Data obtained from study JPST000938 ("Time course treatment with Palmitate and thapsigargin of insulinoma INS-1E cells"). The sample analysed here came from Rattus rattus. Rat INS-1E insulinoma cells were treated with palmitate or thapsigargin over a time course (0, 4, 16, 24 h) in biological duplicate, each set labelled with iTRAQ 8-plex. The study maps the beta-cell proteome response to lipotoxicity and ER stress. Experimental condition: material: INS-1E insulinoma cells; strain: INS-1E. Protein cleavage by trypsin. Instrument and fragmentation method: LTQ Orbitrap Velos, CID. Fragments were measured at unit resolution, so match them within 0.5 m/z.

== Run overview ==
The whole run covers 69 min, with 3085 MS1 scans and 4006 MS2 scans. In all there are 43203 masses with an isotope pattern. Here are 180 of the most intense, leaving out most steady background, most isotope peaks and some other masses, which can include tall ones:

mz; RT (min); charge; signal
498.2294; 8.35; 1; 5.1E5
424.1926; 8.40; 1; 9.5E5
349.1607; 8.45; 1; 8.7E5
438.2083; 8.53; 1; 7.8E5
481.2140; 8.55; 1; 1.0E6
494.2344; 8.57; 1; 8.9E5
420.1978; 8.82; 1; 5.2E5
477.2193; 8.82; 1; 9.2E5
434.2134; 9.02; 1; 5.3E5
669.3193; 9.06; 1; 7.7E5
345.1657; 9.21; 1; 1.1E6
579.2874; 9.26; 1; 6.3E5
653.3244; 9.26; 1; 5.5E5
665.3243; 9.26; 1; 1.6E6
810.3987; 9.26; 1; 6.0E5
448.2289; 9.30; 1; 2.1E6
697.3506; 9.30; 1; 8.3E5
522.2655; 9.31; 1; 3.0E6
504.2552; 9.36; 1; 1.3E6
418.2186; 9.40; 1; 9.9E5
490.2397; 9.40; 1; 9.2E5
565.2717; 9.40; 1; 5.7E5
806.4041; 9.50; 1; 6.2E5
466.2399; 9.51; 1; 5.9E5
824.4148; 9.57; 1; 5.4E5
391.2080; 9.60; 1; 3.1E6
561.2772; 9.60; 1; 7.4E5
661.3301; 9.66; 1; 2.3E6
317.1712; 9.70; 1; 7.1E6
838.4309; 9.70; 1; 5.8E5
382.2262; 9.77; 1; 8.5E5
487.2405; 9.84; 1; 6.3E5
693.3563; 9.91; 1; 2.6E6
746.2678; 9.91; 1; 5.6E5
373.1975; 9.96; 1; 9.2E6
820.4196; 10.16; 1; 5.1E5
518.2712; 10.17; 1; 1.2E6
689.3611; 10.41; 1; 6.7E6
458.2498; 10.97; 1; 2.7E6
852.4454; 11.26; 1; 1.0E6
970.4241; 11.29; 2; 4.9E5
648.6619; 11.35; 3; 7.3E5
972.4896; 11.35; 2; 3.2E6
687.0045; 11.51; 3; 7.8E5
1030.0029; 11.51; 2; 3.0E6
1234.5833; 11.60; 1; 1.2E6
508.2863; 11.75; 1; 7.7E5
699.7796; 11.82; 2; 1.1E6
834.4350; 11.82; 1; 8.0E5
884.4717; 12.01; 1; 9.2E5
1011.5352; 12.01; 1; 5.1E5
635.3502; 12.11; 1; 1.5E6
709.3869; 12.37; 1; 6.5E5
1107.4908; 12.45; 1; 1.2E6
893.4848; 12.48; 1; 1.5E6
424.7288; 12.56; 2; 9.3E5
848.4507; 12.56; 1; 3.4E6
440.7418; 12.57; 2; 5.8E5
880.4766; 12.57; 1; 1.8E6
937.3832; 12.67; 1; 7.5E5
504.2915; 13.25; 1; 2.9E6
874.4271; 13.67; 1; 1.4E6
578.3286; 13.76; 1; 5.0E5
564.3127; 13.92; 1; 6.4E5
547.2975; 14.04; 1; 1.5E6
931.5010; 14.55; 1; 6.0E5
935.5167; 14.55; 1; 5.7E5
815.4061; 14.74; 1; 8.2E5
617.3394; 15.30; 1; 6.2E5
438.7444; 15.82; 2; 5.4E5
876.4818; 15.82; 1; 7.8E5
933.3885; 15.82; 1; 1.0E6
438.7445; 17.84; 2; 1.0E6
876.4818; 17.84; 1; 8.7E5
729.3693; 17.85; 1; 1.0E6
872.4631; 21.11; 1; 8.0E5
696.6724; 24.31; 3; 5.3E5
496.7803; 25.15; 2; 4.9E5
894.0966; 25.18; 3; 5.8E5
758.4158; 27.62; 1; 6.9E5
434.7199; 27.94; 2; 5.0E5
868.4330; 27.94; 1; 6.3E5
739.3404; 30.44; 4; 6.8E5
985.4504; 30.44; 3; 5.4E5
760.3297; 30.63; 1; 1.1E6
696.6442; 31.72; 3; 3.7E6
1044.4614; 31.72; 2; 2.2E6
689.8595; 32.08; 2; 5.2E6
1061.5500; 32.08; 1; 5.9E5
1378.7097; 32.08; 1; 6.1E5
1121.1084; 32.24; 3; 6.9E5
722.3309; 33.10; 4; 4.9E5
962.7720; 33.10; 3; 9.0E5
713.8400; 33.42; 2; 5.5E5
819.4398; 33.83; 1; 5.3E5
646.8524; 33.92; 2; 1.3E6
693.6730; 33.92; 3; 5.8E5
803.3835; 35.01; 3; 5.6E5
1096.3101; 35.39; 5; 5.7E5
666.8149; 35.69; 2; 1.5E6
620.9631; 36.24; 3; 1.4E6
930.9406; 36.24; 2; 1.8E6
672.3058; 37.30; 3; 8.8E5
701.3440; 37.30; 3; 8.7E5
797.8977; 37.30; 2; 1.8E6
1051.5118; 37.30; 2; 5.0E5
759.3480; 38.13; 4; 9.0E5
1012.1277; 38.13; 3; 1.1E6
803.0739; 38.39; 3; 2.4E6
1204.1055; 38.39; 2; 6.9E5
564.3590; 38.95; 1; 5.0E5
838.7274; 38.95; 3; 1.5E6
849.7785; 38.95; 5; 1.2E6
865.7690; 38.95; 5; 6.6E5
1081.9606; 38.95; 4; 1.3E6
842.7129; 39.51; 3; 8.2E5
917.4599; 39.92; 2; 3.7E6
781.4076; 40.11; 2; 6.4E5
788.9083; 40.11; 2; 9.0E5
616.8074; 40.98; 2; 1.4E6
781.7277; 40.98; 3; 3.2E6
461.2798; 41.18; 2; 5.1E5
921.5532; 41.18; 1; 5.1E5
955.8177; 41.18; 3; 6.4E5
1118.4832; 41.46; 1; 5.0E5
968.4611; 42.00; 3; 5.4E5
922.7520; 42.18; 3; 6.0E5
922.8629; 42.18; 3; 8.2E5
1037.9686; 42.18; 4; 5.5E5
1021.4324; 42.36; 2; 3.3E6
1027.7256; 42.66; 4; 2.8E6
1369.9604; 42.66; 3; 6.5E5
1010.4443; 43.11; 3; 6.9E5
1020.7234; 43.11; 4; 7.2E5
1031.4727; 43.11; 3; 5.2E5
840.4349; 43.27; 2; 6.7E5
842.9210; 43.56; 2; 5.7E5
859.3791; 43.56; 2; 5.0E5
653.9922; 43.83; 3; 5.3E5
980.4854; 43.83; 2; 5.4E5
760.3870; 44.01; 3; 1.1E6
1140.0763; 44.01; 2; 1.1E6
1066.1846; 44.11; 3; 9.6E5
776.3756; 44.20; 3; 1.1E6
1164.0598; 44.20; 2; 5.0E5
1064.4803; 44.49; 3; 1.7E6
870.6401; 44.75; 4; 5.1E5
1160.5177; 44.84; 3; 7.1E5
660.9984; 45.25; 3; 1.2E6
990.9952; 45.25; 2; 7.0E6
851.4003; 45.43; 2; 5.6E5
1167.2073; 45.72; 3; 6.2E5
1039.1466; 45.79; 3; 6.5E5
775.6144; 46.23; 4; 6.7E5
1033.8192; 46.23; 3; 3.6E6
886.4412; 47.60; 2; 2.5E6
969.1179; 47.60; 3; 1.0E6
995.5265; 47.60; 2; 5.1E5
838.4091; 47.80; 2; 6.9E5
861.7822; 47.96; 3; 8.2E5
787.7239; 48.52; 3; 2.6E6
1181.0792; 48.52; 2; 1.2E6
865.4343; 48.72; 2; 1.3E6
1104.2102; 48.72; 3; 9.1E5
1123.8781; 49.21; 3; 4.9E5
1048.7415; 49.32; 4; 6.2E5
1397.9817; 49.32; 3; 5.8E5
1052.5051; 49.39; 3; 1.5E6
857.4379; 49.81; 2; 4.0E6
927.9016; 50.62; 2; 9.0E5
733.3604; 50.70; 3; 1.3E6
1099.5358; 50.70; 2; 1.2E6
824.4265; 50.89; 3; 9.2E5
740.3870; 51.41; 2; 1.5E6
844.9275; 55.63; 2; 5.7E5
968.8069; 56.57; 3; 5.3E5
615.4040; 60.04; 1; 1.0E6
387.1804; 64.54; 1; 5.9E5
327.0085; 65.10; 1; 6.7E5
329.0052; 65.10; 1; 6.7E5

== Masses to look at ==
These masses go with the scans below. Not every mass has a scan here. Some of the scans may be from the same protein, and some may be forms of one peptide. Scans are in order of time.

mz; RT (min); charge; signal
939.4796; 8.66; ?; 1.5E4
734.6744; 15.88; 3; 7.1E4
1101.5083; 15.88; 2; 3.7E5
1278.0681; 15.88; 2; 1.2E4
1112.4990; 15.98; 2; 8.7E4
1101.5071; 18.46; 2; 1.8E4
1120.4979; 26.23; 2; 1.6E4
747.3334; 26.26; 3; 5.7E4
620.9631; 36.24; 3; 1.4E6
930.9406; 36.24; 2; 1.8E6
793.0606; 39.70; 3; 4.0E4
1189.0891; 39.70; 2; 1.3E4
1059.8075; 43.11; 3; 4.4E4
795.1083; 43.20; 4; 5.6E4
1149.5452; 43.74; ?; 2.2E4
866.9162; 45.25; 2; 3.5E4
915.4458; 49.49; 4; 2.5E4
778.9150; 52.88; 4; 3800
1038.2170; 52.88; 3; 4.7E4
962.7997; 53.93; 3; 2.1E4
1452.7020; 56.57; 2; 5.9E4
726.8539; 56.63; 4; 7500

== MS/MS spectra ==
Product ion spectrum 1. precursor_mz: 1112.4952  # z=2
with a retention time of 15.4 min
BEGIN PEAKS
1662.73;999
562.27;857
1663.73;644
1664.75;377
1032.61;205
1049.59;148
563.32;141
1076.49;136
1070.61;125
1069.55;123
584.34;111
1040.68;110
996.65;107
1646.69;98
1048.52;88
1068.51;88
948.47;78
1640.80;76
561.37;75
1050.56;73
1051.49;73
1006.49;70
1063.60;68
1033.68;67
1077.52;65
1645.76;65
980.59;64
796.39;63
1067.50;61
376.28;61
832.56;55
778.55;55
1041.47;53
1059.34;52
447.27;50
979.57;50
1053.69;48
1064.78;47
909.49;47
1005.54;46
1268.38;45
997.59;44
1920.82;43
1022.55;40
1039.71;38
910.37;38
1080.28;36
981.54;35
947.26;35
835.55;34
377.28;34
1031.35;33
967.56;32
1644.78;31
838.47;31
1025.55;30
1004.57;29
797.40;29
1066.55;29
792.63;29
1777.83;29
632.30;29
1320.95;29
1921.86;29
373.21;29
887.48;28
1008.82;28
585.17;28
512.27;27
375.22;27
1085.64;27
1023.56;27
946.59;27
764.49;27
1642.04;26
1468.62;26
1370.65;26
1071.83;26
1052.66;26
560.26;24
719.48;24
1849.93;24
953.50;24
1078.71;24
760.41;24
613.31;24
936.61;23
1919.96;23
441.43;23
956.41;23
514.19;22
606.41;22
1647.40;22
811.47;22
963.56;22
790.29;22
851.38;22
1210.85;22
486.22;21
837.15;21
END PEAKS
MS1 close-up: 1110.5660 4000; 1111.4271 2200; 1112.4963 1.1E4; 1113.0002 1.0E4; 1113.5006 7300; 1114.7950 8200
Ranked matches: unassigned

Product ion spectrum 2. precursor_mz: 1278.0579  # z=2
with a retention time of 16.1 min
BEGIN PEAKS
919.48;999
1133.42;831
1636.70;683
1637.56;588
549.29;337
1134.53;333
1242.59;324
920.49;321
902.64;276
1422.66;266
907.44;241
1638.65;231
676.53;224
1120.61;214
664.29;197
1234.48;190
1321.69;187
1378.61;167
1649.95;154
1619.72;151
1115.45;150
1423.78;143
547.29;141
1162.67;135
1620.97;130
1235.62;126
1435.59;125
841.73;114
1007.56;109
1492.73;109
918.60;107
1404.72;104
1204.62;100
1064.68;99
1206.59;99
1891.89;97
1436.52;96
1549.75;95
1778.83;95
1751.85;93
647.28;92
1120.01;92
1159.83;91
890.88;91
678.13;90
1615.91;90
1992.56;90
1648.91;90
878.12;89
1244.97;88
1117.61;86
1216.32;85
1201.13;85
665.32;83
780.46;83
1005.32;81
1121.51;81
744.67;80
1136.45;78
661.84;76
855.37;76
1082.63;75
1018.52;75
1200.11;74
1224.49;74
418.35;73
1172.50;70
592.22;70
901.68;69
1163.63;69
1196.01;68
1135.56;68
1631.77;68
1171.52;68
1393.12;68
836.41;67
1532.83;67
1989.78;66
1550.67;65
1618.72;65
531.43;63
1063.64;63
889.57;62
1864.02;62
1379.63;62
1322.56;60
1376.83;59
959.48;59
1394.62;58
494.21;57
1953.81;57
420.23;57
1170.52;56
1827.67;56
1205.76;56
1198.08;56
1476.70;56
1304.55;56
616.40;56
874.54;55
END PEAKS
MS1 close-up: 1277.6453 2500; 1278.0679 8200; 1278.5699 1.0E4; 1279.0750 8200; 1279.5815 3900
Ranked matches:
- [iTRAQ8plex]-LEEQDSGGSNTPEQDDTSEGR: 90%
Ion assignments: b1 418.35, b2 547.29, y5 549.29, y6-NH3 647.28, y6 664.29, y6 isotope 665.32, b3 676.53, y8 907.44, b5 919.48, b5 isotope 920.49, y9-H2O 1018.52, b7 1063.64, y10-H2O 1115.45, b8 1120.61, b8 isotope 1121.51, y10 1133.42, y10 isotope 1134.53, y11 1234.48, y11 isotope 1235.62, b10-NH3 1304.55, b10 1321.69, b10 isotope 1322.56, a11 1394.62, b11-H2O 1404.72, b11 1422.66, b11 isotope 1423.78, y13 1435.59, y13 isotope 1436.52, y14 1492.73, y15 1549.75, y15 isotope 1550.67, y16-H2O 1618.72, y16-NH3 1619.72, b13-NH3 1631.77, y16 1636.70, y16 isotope 1637.56, b13 1648.91, y17 1751.85, b15 1891.89, b16-NH3 1989.78

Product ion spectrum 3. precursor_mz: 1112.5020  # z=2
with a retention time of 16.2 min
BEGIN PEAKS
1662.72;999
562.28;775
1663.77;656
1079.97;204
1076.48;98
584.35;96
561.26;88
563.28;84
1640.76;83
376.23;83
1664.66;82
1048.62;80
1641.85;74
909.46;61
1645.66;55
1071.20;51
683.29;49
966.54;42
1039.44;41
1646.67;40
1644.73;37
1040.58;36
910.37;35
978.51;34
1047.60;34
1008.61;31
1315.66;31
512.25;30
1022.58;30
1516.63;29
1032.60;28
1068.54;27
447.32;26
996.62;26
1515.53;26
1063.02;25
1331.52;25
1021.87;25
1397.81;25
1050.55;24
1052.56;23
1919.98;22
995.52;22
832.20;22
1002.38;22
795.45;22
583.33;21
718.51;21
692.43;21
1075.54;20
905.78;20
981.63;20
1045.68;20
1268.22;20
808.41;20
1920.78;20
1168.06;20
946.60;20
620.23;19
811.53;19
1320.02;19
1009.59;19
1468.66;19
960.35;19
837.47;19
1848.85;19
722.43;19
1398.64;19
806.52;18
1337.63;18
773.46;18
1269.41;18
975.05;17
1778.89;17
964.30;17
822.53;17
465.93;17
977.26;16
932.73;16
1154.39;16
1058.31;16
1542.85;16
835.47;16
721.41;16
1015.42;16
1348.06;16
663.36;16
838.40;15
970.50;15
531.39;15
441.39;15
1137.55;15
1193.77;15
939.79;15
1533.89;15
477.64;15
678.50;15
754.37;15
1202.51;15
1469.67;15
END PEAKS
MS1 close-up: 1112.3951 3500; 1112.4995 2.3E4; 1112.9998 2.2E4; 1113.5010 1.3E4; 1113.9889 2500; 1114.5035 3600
Ranked matches:
- [iTRAQ8plex]-AADPPAENSSAPEAEQGGAE + a sodium ion in place of a proton (+21.982 Da) (site open): 25%
Ion assignments: b1 376.23, b2 447.32, b3 562.28, b3 isotope 563.28, y7 683.29, y9 909.46, y9 isotope 910.37, y11-NH3 1050.55, b8-H2O 1052.56, b11 1315.66, y17-H2O 1644.73, y17-NH3 1645.66, y17-NH3 isotope 1646.67, y17 1662.72, y17 isotope 1663.77

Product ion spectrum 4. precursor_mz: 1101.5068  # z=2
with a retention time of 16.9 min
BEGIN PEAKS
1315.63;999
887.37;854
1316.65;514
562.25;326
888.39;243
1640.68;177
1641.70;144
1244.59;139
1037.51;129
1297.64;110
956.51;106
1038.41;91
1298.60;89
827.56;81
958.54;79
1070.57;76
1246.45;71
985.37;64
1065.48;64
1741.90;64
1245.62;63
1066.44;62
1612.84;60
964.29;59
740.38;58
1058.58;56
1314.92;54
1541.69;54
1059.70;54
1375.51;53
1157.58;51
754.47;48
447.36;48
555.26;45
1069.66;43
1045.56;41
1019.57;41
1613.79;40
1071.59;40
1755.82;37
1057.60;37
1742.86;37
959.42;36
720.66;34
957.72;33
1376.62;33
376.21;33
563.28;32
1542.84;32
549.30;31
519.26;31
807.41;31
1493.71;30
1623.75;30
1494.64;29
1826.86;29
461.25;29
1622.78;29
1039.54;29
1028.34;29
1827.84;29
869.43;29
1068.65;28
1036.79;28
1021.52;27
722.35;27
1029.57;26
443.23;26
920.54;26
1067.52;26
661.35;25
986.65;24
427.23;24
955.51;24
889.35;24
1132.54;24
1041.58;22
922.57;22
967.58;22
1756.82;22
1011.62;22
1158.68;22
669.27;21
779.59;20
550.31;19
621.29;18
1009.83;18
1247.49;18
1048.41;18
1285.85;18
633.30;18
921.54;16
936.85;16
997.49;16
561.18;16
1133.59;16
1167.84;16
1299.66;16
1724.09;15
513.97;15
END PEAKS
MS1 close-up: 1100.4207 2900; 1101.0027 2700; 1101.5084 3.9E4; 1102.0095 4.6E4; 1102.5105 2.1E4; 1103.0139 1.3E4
Ranked matches:
- [iTRAQ8plex]-AADPPAENSSAPEAEQGGAE: 99%
Ion assignments: b1 376.21, y5-H2O 443.23, b2 447.36, y5 461.25, b3 562.25, b3 isotope 563.28, y7 661.35, b6 827.56, y9-H2O 869.43, y9 887.37, y9 isotope 888.39, b7 956.51, y10 958.54, y10 isotope 959.42, y11-NH3 1028.34, y11 1045.56, b8 1070.57, b8 isotope 1071.59, y12 1132.54, y12 isotope 1133.59, b9 1157.58, b9 isotope 1158.68, b10 1244.59, b10 isotope 1245.62, y13 1246.45, y13 isotope 1247.49, b11-H2O 1297.64, b11 1315.63, b11 isotope 1316.65, y14 1375.51, y14 isotope 1376.62, b13 1541.69, b13 isotope 1542.84, b14 1612.84, b14 isotope 1613.79, y17-H2O 1622.78, y17 1640.68, y17 isotope 1641.70, b15 1741.90, b15 isotope 1742.86, y18 1755.82, y18 isotope 1756.82, y19 1826.86, y19 isotope 1827.84

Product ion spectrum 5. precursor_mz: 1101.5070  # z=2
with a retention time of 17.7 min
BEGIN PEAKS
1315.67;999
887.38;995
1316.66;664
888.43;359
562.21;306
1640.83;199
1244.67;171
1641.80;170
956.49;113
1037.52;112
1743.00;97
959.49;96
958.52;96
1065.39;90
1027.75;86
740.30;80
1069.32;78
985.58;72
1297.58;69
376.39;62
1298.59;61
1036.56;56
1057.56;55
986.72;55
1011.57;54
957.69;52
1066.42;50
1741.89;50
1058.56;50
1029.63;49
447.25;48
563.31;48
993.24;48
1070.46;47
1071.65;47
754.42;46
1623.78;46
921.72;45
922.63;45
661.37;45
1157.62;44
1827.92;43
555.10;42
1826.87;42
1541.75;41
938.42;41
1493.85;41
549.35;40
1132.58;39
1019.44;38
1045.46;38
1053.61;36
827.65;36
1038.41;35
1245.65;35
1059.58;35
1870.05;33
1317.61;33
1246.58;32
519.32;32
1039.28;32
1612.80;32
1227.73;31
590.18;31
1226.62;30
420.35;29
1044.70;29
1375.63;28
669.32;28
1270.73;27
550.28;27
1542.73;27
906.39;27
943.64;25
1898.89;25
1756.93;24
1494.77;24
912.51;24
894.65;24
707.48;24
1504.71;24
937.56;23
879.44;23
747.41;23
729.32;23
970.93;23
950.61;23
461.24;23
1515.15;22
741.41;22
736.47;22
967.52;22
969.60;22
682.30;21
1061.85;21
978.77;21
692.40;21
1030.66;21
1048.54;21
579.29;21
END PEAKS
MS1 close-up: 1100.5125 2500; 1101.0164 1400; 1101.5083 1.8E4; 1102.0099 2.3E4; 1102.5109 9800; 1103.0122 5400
The same precursor as scan 4. Recurring here: scan 4's y7, y9, y10, y11, y12, y14, y17 and y19.
Ranked matches:
- [iTRAQ8plex]-AADPPAENSSAPEAEQGGAE: 99%
Ion assignments: b1 376.39, b2 447.25, y5 461.24, b3 562.21, b3 isotope 563.31, y6 590.18, y7 661.37, b6 827.65, y9 887.38, y9 isotope 888.43, b7-H2O 938.42, b7 956.49, y10 958.52, y11 1045.46, b8-NH3 1053.61, y12 1132.58, b9 1157.62, b10-H2O 1226.62, b10-NH3 1227.73, b10 1244.67, b10 isotope 1245.65, b11-H2O 1297.58, b11 1315.67, b11 isotope 1316.66, y14 1375.63, b13 1541.75, b13 isotope 1542.73, b14 1612.80, y17-NH3 1623.78, y17 1640.83, y17 isotope 1641.80, b15 1741.89, y19 1826.87, y19 isotope 1827.92, b16 1870.05

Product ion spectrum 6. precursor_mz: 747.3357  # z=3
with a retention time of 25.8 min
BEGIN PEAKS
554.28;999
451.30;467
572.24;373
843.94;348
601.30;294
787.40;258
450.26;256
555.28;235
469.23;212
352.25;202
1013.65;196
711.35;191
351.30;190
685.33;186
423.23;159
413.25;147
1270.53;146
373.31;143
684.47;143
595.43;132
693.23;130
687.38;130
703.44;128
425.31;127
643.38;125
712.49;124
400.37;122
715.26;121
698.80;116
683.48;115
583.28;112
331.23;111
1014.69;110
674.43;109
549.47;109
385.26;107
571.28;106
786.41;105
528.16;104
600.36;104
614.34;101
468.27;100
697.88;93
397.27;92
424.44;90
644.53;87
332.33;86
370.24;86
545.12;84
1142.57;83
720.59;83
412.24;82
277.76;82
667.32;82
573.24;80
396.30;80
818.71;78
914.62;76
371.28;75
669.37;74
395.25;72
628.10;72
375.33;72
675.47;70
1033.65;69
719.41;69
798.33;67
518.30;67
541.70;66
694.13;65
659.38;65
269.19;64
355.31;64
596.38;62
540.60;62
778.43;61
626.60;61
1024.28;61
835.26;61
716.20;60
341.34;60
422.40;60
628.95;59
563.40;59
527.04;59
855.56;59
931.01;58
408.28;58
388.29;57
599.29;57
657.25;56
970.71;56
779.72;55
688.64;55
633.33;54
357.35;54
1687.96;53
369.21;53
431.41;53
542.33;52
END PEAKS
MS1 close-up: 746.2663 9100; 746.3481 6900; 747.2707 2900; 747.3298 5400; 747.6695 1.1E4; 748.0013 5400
Ranked matches:
- [iTRAQ8plex]-EDYDSVEQDGDEPGPQR: 99%
Ion assignments: y5(2+) 277.76, y3 400.37, b2 or y10(2+) 549.47, y5 554.28, y5 isotope 555.28, b7(2+) 572.24, y11(2+) 614.34, y6 683.48, b9-H2O(2+) or a3 684.47, b9(2+) 693.23, y7 798.33, b12(2+) 843.94, y8 855.56, b6 1013.65, b6 isotope 1014.69, b16(2+) 1033.65, b7 1142.57, b8 1270.53

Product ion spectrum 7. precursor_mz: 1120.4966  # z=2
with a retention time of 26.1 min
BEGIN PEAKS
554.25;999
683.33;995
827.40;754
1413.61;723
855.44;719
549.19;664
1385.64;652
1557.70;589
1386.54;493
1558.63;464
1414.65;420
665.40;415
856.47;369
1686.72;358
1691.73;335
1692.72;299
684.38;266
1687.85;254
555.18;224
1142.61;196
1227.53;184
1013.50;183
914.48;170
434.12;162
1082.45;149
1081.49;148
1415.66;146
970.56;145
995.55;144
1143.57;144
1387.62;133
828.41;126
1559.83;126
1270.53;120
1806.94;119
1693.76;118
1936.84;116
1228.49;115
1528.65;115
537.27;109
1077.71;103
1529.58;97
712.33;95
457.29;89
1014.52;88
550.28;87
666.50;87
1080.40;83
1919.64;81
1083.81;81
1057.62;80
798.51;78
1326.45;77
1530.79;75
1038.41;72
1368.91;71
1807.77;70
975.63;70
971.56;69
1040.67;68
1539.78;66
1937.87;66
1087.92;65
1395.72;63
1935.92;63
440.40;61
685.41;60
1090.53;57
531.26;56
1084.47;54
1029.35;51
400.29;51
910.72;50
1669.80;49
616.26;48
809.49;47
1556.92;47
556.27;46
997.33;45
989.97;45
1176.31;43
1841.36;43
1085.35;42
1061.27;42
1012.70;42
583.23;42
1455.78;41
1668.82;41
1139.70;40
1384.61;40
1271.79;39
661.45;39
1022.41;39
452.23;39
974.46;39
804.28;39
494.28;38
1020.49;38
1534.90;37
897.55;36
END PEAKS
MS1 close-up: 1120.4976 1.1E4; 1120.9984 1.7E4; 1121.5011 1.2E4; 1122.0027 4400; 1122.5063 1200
The same neutral mass as scan 6, at another charge and at about the same time. Recurring here: that scan's b6, b7, b8, y3, y5, y6, y7 and y8.
Ranked matches:
- [iTRAQ8plex]-EDYDSVEQDGDEPGPQR: 99%
Ion assignments: y3 400.29, y4 457.29, b2-H2O 531.26, y5-NH3 537.27, b2 549.19, b2 isotope 550.28, y5 554.25, y5 isotope 555.18, y6-H2O 665.40, y6-H2O isotope 666.50, y6 683.33, b3 712.33, y7 798.51, b4-H2O 809.49, b4 827.40, b4 isotope 828.41, y8 855.44, y8 isotope 856.47, b5 914.48, y9 970.56, y9 isotope 971.56, b6-H2O 995.55, b6 1013.50, b6 isotope 1014.52, y10-H2O 1080.40, y10-NH3 1081.49, b7 1142.61, b7 isotope 1143.57, y11 1227.53, y11 isotope 1228.49, b8 1270.53, b9 1385.64, b9 isotope 1386.54, y13-H2O 1395.72, y13 1413.61, y13 isotope 1414.65, y14 1528.65, y14 isotope 1529.58, b11-H2O 1539.78, b11 1557.70, b11 isotope 1558.63, b12-H2O 1668.82, b12-NH3 1669.80, b12 1686.72, b12 isotope 1687.85, y15 1691.73, y15 isotope 1692.72, y16 1806.94, y16 isotope 1807.77, b15 1937.87

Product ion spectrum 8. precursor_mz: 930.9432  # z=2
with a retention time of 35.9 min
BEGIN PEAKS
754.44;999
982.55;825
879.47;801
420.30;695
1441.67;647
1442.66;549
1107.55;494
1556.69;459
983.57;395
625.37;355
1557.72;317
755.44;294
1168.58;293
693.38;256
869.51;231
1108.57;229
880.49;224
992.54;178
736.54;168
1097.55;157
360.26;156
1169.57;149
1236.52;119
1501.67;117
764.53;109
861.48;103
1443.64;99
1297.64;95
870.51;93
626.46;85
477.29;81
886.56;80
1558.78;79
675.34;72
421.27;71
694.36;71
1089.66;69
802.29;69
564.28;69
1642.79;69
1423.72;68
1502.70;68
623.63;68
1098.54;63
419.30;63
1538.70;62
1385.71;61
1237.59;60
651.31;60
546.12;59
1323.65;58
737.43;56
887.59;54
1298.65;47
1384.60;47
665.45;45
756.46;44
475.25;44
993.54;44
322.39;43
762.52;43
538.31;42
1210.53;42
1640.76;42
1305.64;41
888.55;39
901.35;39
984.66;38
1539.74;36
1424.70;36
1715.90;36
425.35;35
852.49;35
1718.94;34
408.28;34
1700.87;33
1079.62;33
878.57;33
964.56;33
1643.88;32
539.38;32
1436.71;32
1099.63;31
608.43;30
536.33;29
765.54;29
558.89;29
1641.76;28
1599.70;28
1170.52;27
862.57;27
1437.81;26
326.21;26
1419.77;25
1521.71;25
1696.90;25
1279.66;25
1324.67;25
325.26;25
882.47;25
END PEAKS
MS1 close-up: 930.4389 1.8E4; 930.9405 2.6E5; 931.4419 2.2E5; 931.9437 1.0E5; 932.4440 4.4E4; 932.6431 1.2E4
Ranked matches:
- [iTRAQ8plex]-N[Deamidated]GSEADIDESLYSR: 99%
Ion assignments: y3-NH3 408.28, b1 420.30, b1 isotope 421.27, y3 425.35, b2 477.29, a3 536.33, y4 538.31, b3 564.28, y5-NH3 608.43, y5 625.37, y5 isotope 626.46, a4 665.45, b4-H2O 675.34, b4 693.38, b4 isotope 694.36, a5 or y6-H2O 736.54, y6 754.44, y6 isotope 755.44, b5 764.53, b5 isotope 765.54, y7-NH3 852.49, b6-H2O 861.48, b6-H2O isotope 862.57, y7 869.51, y7 isotope 870.51, b6 879.47, b6 isotope 880.49, y8 982.55, y8 isotope 983.57, b7 992.54, b7 isotope 993.54, y9 1097.55, y9 isotope 1098.54, b8 1107.55, b8 isotope 1108.57, y10 1168.58, y10 isotope 1169.57, b9 1236.52, b9 isotope 1237.59, y11-H2O 1279.66, y11 1297.64, y11 isotope 1298.65, b10-H2O 1305.64, b10 1323.65, b10 isotope 1324.67, y12 1384.60, b11-NH3 1419.77, y13-H2O 1423.72, b11 1436.71, b11 isotope 1437.81, y13 1441.67, y13 isotope 1442.66, b12 1599.70

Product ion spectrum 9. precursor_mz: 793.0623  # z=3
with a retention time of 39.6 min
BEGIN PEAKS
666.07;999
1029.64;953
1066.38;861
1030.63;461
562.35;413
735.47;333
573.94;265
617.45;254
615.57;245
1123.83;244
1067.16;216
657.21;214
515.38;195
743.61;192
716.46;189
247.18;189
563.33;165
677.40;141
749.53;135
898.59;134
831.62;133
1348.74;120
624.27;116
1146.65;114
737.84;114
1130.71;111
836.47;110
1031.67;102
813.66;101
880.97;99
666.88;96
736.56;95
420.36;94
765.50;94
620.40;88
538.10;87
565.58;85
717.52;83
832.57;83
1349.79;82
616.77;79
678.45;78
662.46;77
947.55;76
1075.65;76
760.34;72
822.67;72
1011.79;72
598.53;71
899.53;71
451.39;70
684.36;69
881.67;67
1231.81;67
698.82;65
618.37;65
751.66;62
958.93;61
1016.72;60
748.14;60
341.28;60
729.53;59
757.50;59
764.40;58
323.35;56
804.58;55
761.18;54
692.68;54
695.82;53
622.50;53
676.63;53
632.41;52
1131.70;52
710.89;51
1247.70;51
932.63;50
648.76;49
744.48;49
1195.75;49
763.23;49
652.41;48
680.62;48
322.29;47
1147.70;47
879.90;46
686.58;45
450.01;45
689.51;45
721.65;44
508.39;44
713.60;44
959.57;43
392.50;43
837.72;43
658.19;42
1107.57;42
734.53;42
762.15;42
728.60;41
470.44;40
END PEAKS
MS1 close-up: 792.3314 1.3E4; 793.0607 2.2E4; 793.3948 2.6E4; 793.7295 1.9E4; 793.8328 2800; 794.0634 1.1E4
Ranked matches:
- [iTRAQ8plex]-SVEDPDQATTPTDVRDVDL: 99%
Ion assignments: y2 247.18, y9(2+) 515.38, b8(2+) 573.94, b9-H2O(2+) 615.57, y5 617.45, y5 isotope 618.37, b3 620.40, b9(2+) 624.27, b10-H2O(2+) 666.07, y6 716.46, y6 isotope 717.52, b4 735.47, b4 isotope 736.56, b13(2+) or y7 831.62, b14(2+) 880.97, y8 932.63, b6 947.55, b16(2+) 1016.72, y9 1029.64, y9 isotope 1030.63, b17(2+) 1066.38, b7 1075.65, b18(2+) 1123.83, y10 1130.71, y10 isotope 1131.70, b8 1146.65, b8 isotope 1147.70, y11 1231.81, b9 1247.70, b10 1348.74, b10 isotope 1349.79

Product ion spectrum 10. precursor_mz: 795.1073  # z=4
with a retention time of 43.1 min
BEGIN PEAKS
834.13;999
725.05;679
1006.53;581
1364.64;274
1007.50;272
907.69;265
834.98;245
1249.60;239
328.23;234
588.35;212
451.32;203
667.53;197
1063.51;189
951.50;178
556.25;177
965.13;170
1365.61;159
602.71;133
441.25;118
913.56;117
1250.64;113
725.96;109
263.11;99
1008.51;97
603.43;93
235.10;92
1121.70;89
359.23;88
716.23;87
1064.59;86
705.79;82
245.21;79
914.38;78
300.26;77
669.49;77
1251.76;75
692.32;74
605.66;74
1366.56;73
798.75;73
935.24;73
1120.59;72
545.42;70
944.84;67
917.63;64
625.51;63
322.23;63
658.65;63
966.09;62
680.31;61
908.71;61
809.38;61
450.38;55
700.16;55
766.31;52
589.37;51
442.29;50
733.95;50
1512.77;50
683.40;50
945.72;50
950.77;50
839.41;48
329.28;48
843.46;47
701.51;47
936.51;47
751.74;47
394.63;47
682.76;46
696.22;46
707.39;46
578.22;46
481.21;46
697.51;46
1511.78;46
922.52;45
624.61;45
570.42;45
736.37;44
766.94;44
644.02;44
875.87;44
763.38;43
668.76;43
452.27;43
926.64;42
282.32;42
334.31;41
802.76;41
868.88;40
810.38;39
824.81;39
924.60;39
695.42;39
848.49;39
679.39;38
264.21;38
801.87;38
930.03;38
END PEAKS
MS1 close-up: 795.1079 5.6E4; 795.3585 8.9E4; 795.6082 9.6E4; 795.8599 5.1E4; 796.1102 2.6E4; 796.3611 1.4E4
Ranked matches:
- [Acetyl]-ADVLDLHEAGGEDFAM[Oxidation]DEDGDESIHK[iTRAQ8plex]: 99%
Ion assignments: a3 300.26, b3 328.23, b4 441.25, y1 451.32, y1 isotope 452.27, b5 556.25, y2-H2O 570.42, y2 588.35, y2 isotope 589.37, y9(2+) 667.53, b6 669.49, y3 701.51, y16(3+) 705.79, y10(2+) or y17(3+) 725.05, y12(2+) 834.13, y13(2+) 907.69, y5 917.63, y14(2+) 965.13, b9 1006.53, b9 isotope 1007.50, b10 1063.51, b10 isotope 1064.59, b11 1120.59, b12 1249.60, b12 isotope 1250.64, b13 1364.64, b13 isotope 1365.61, b14 1511.78, b14 isotope 1512.77

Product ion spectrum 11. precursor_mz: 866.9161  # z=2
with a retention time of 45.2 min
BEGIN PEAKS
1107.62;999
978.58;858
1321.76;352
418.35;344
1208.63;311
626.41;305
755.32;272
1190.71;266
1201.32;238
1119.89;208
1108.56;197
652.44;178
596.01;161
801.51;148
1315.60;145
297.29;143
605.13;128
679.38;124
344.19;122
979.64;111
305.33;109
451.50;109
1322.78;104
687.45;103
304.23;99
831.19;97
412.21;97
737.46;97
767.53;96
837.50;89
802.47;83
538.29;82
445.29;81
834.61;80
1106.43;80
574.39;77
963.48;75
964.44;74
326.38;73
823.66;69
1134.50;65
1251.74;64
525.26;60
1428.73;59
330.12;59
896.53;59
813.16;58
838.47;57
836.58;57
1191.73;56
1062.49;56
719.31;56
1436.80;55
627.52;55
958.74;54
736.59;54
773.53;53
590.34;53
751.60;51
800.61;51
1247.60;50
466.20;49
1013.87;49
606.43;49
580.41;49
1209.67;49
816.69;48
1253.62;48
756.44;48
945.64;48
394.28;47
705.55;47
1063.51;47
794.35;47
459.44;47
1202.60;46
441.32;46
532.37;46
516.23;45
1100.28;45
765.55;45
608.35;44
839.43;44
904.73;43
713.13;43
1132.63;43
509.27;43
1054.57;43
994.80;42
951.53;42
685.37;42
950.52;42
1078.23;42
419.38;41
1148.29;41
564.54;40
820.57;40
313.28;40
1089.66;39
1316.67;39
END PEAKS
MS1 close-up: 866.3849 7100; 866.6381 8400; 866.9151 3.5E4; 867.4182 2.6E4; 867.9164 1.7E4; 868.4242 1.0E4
Ranked matches:
- [iTRAQ8plex]-LNM[Oxidation]GEIETLDDY: 99%
Ion assignments: y2 297.29, y3 412.21, b1 418.35, b1 isotope 419.38, y4 525.26, b2 532.37, y5-H2O 608.35, y5 626.41, y5 isotope 627.52, b3 679.38, b4 736.59, y6 755.32, y6 isotope 756.44, a5 837.50, b6 978.58, b6 isotope 979.64, y9 1054.57, b7-H2O 1089.66, b7 1107.62, b7 isotope 1108.56, b8-H2O 1190.71, b8 1208.63, b8 isotope 1209.67, y11 1315.60, y11 isotope 1316.67, b9 1321.76, b9 isotope 1322.78, b10 1436.80

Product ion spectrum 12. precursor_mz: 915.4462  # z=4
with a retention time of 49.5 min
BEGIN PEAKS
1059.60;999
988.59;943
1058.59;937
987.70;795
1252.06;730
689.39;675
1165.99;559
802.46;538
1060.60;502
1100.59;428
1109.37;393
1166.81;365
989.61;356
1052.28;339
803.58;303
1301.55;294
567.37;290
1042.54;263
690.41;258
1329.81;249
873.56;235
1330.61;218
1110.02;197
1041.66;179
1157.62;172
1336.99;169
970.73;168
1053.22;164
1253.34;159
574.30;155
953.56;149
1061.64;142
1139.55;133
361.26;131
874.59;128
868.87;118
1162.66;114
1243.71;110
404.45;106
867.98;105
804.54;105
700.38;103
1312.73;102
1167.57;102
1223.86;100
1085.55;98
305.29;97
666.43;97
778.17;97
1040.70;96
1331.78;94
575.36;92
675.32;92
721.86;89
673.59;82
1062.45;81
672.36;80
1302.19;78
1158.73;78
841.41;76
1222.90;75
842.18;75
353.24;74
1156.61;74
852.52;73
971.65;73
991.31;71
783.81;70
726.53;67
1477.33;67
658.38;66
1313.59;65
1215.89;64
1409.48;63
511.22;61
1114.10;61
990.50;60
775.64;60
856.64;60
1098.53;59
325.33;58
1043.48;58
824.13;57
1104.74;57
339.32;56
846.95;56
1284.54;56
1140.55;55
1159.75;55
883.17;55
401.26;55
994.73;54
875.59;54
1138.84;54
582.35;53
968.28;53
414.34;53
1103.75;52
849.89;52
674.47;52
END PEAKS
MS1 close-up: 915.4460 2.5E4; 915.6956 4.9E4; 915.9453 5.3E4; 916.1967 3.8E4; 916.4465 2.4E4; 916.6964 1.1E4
Ranked matches:
- [iTRAQ8plex]-VGPDTERIYDDDFFQNLDGVANALDNVDAR: 99%
Ion assignments: y3 361.26, b1 404.45, y5 574.30, y6-NH3 672.36, b4 673.59, y6 689.39, y6 isotope 690.41, y14(2+) 721.86, y7 802.46, y7 isotope 803.58, y8 873.56, y8 isotope 874.59, y9 987.70, b7-H2O 1041.66, b15(2+) 1052.28, y10 1058.59, b7 1059.60, b7 isotope 1060.60, b16(2+) 1109.37, y11-H2O 1139.55, y11-H2O isotope 1140.55, b17-H2O(2+) 1156.61, y11 1157.62, y11 isotope 1158.73, y21(2+) 1162.66, b17(2+) 1165.99, b19(2+) 1252.06, b20(2+) 1301.55, y13-NH3 1312.73, y13-NH3 isotope 1313.59, y13 1329.81, y13 isotope 1330.61, b21(2+) 1336.99

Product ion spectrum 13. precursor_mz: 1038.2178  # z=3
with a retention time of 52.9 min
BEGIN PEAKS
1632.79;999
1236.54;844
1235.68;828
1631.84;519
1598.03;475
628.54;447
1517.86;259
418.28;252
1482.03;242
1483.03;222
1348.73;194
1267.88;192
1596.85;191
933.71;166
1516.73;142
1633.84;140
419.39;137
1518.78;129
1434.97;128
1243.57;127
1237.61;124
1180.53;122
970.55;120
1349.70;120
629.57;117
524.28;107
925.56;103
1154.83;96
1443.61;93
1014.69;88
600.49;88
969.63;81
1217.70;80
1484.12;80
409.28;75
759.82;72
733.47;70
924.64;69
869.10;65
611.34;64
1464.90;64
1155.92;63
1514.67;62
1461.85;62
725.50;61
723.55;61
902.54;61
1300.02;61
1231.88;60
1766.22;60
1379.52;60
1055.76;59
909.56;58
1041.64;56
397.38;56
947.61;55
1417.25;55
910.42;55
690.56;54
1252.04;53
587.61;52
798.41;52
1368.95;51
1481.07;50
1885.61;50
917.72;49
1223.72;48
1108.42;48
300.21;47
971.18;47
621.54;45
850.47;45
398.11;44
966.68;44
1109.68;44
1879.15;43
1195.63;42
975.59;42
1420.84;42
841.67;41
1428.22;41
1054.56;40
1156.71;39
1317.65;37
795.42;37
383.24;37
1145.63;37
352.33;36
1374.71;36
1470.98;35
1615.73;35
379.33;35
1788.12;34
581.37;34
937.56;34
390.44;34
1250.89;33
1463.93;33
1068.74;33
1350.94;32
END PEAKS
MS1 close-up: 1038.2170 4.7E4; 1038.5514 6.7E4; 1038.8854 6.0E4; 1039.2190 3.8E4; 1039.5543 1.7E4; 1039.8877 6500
Ranked matches:
- [iTRAQ8plex]-LPIPDSQVLTIDPALPVEDAAEDYAR: 99%
Ion assignments: a1 390.44, y3 409.28, b1 418.28, y4 524.28, a3 600.49, b3 628.54, b3 isotope 629.57, b4 725.50, y7 795.42, b6-H2O 909.56, b7 1055.76, b8 1154.83, b8 isotope 1155.92, y11-H2O 1217.70, y11 1235.68, y23(2+) 1243.57, b9-NH3 1250.89, b9 1267.88, y12 1348.73, y12 isotope 1349.70, b10 1368.95, b11-H2O 1463.93, b11-NH3 1464.90, b11 1482.03, b11 isotope 1483.03, y14 1516.73, b12 1596.85, y15 1631.84

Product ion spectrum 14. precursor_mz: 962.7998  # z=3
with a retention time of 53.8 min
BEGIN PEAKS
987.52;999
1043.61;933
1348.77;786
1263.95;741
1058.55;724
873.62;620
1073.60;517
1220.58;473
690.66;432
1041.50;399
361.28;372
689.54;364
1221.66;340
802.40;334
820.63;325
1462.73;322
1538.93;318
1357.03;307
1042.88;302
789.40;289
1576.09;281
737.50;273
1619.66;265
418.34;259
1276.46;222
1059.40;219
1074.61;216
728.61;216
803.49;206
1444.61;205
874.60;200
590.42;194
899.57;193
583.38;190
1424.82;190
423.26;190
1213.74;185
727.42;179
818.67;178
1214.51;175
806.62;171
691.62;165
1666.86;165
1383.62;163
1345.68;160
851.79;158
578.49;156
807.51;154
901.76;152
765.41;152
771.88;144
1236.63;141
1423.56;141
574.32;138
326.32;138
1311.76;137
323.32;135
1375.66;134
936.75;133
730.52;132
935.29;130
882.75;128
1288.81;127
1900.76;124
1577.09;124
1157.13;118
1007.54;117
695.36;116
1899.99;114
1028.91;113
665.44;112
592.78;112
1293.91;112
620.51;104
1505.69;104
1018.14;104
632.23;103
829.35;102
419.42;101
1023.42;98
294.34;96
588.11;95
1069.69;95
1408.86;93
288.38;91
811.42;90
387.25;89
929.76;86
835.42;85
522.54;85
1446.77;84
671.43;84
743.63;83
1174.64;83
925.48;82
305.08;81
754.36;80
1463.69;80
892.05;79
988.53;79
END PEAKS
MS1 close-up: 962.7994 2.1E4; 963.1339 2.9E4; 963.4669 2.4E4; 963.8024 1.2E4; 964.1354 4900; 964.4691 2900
Relative to scan 12, the neutral mass is about 772.38 Da lighter. Shared peaks include scan 12's y3, y5, y6, y7, y8, y9 and y10.
Ranked matches:
- [iTRAQ8plex]-IYDDDFFQNLD[Dehydrated]GVANALDNVDAR: 85%
Ion assignments: y3 361.28, b1 418.34, b1 isotope 419.42, y5 574.32, y6-H2O 671.43, y6 689.54, y7 802.40, y7 isotope 803.49, b4 811.42, y8 873.62, y8 isotope 874.60, y9 987.52, y9 isotope 988.53, b15(2+) 1007.54, b16(2+) 1042.88, y10 1058.55, y10 isotope 1059.40, b6 1073.60, b6 isotope 1074.61, b18(2+) 1157.13, b7 1220.58, b7 isotope 1221.66, b20(2+) 1263.95, y13 1311.76, b8 1348.77, b22(2+) 1357.03, y14 1424.82, b9 1462.73, b9 isotope 1463.69, y15 1538.93, y16 1666.86, b14 1899.99

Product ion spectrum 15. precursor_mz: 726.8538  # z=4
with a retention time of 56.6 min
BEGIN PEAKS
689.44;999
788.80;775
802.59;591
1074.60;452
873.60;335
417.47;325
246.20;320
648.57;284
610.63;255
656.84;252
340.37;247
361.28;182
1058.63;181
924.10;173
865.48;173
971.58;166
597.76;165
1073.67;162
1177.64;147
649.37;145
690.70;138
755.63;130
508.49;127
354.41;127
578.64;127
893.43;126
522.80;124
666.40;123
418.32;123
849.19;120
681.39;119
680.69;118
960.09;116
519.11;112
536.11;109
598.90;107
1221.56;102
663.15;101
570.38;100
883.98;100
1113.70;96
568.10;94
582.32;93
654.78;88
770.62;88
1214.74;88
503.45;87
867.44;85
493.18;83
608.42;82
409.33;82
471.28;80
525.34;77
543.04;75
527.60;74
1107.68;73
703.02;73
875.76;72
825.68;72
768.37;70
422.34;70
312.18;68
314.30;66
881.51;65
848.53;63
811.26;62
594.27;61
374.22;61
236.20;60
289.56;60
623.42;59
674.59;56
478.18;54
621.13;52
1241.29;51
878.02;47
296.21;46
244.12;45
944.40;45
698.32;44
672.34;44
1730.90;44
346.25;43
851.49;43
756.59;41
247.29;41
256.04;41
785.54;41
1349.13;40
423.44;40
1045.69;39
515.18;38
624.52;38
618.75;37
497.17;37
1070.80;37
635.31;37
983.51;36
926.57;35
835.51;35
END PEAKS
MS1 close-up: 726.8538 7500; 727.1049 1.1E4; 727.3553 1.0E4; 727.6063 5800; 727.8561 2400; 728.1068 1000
Relative to scan 14, the neutral mass is about 18.01 Da heavier. Shared peaks include that scan's b6, y3, y6, y7, y8 and y10.
Ranked matches:
- [iTRAQ8plex]-IYDDDFFQNLDGVANALDNVDAR: 99%
Ion assignments: y2 246.20, y3 361.28, y11-H2O(2+) 570.38, y6-NH3 672.34, y6 689.44, y7-NH3 785.54, b10(2+) 788.80, y7 802.59, b12-H2O(2+) 865.48, y8 873.60, b13(2+) 924.10, b5 926.57, y10 1058.63, b6 1073.67, y12 1214.74, b12-NH3 1730.90

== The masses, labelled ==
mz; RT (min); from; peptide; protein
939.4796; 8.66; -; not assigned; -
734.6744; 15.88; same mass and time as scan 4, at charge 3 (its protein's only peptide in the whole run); [iTRAQ8plex]-AADPPAENSSAPEAEQGGAE; Ybx1 (rests on one peptide)
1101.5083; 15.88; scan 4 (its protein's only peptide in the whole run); [iTRAQ8plex]-AADPPAENSSAPEAEQGGAE; Ybx1 (rests on one peptide)
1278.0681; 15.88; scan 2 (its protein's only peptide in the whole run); [iTRAQ8plex]-LEEQDSGGSNTPEQDDTSEGR; Mast1 (rests on one peptide)
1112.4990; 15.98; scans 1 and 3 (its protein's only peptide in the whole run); [iTRAQ8plex]-AADPPAENSSAPEAEQGGAE with a sodium ion in place of a proton (+21.982 Da) (unlocalised) (only a guess); Ybx1, if the peptide is right (rests on one peptide)
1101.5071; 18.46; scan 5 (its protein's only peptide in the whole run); [iTRAQ8plex]-AADPPAENSSAPEAEQGGAE; Ybx1 (rests on one peptide)
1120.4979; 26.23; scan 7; [iTRAQ8plex]-EDYDSVEQDGDEPGPQR; Rbm8a
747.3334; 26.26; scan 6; [iTRAQ8plex]-EDYDSVEQDGDEPGPQR; Rbm8a
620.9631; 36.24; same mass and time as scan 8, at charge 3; [iTRAQ8plex]-N[Deamidated]GSEADIDESLYSR; Uba1
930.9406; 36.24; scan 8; [iTRAQ8plex]-N[Deamidated]GSEADIDESLYSR; Uba1
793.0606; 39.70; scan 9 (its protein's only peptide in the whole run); [iTRAQ8plex]-SVEDPDQATTPTDVRDVDL; Ccnd2 (rests on one peptide)
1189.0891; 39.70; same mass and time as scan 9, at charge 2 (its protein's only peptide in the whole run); [iTRAQ8plex]-SVEDPDQATTPTDVRDVDL; Ccnd2 (rests on one peptide)
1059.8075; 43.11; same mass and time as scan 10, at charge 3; [Acetyl]-ADVLDLHEAGGEDFAM[Oxidation]DEDGDESIHK[iTRAQ8plex]; Rbm8a
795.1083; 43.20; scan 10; [Acetyl]-ADVLDLHEAGGEDFAM[Oxidation]DEDGDESIHK[iTRAQ8plex]; Rbm8a
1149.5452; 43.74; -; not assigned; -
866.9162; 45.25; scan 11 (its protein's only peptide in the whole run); [iTRAQ8plex]-LNM[Oxidation]GEIETLDDY; Gigyf2 (rests on one peptide)
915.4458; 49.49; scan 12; [iTRAQ8plex]-VGPDTERIYDDDFFQNLDGVANALDNVDAR; Uba1
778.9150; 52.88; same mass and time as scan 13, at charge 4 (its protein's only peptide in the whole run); [iTRAQ8plex]-LPIPDSQVLTIDPALPVEDAAEDYAR; Pgls (rests on one peptide)
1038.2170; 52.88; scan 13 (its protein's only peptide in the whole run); [iTRAQ8plex]-LPIPDSQVLTIDPALPVEDAAEDYAR; Pgls (rests on one peptide)
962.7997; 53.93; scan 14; [iTRAQ8plex]-IYDDDFFQNLD[Dehydrated]GVANALDNVDAR; Uba1
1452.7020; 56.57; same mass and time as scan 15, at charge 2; [iTRAQ8plex]-IYDDDFFQNLDGVANALDNVDAR; Uba1
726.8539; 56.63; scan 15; [iTRAQ8plex]-IYDDDFFQNLDGVANALDNVDAR; Uba1

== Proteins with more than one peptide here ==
- Scans 6, 7 and 10: 2 peptides of RNA-binding protein 8A (Rbm8a, Q27W01, Rattus norvegicus). These scans cover residues 2-27 and 52-68 of its 174 residues.
- Scans 8, 12, 14 and 15: 3 peptides of Ubiquitin-like modifier-activating enzyme 1 (Uba1, Q5U300, Rattus norvegicus). These scans cover residues 44-57 and 552-581 of its 1058 residues.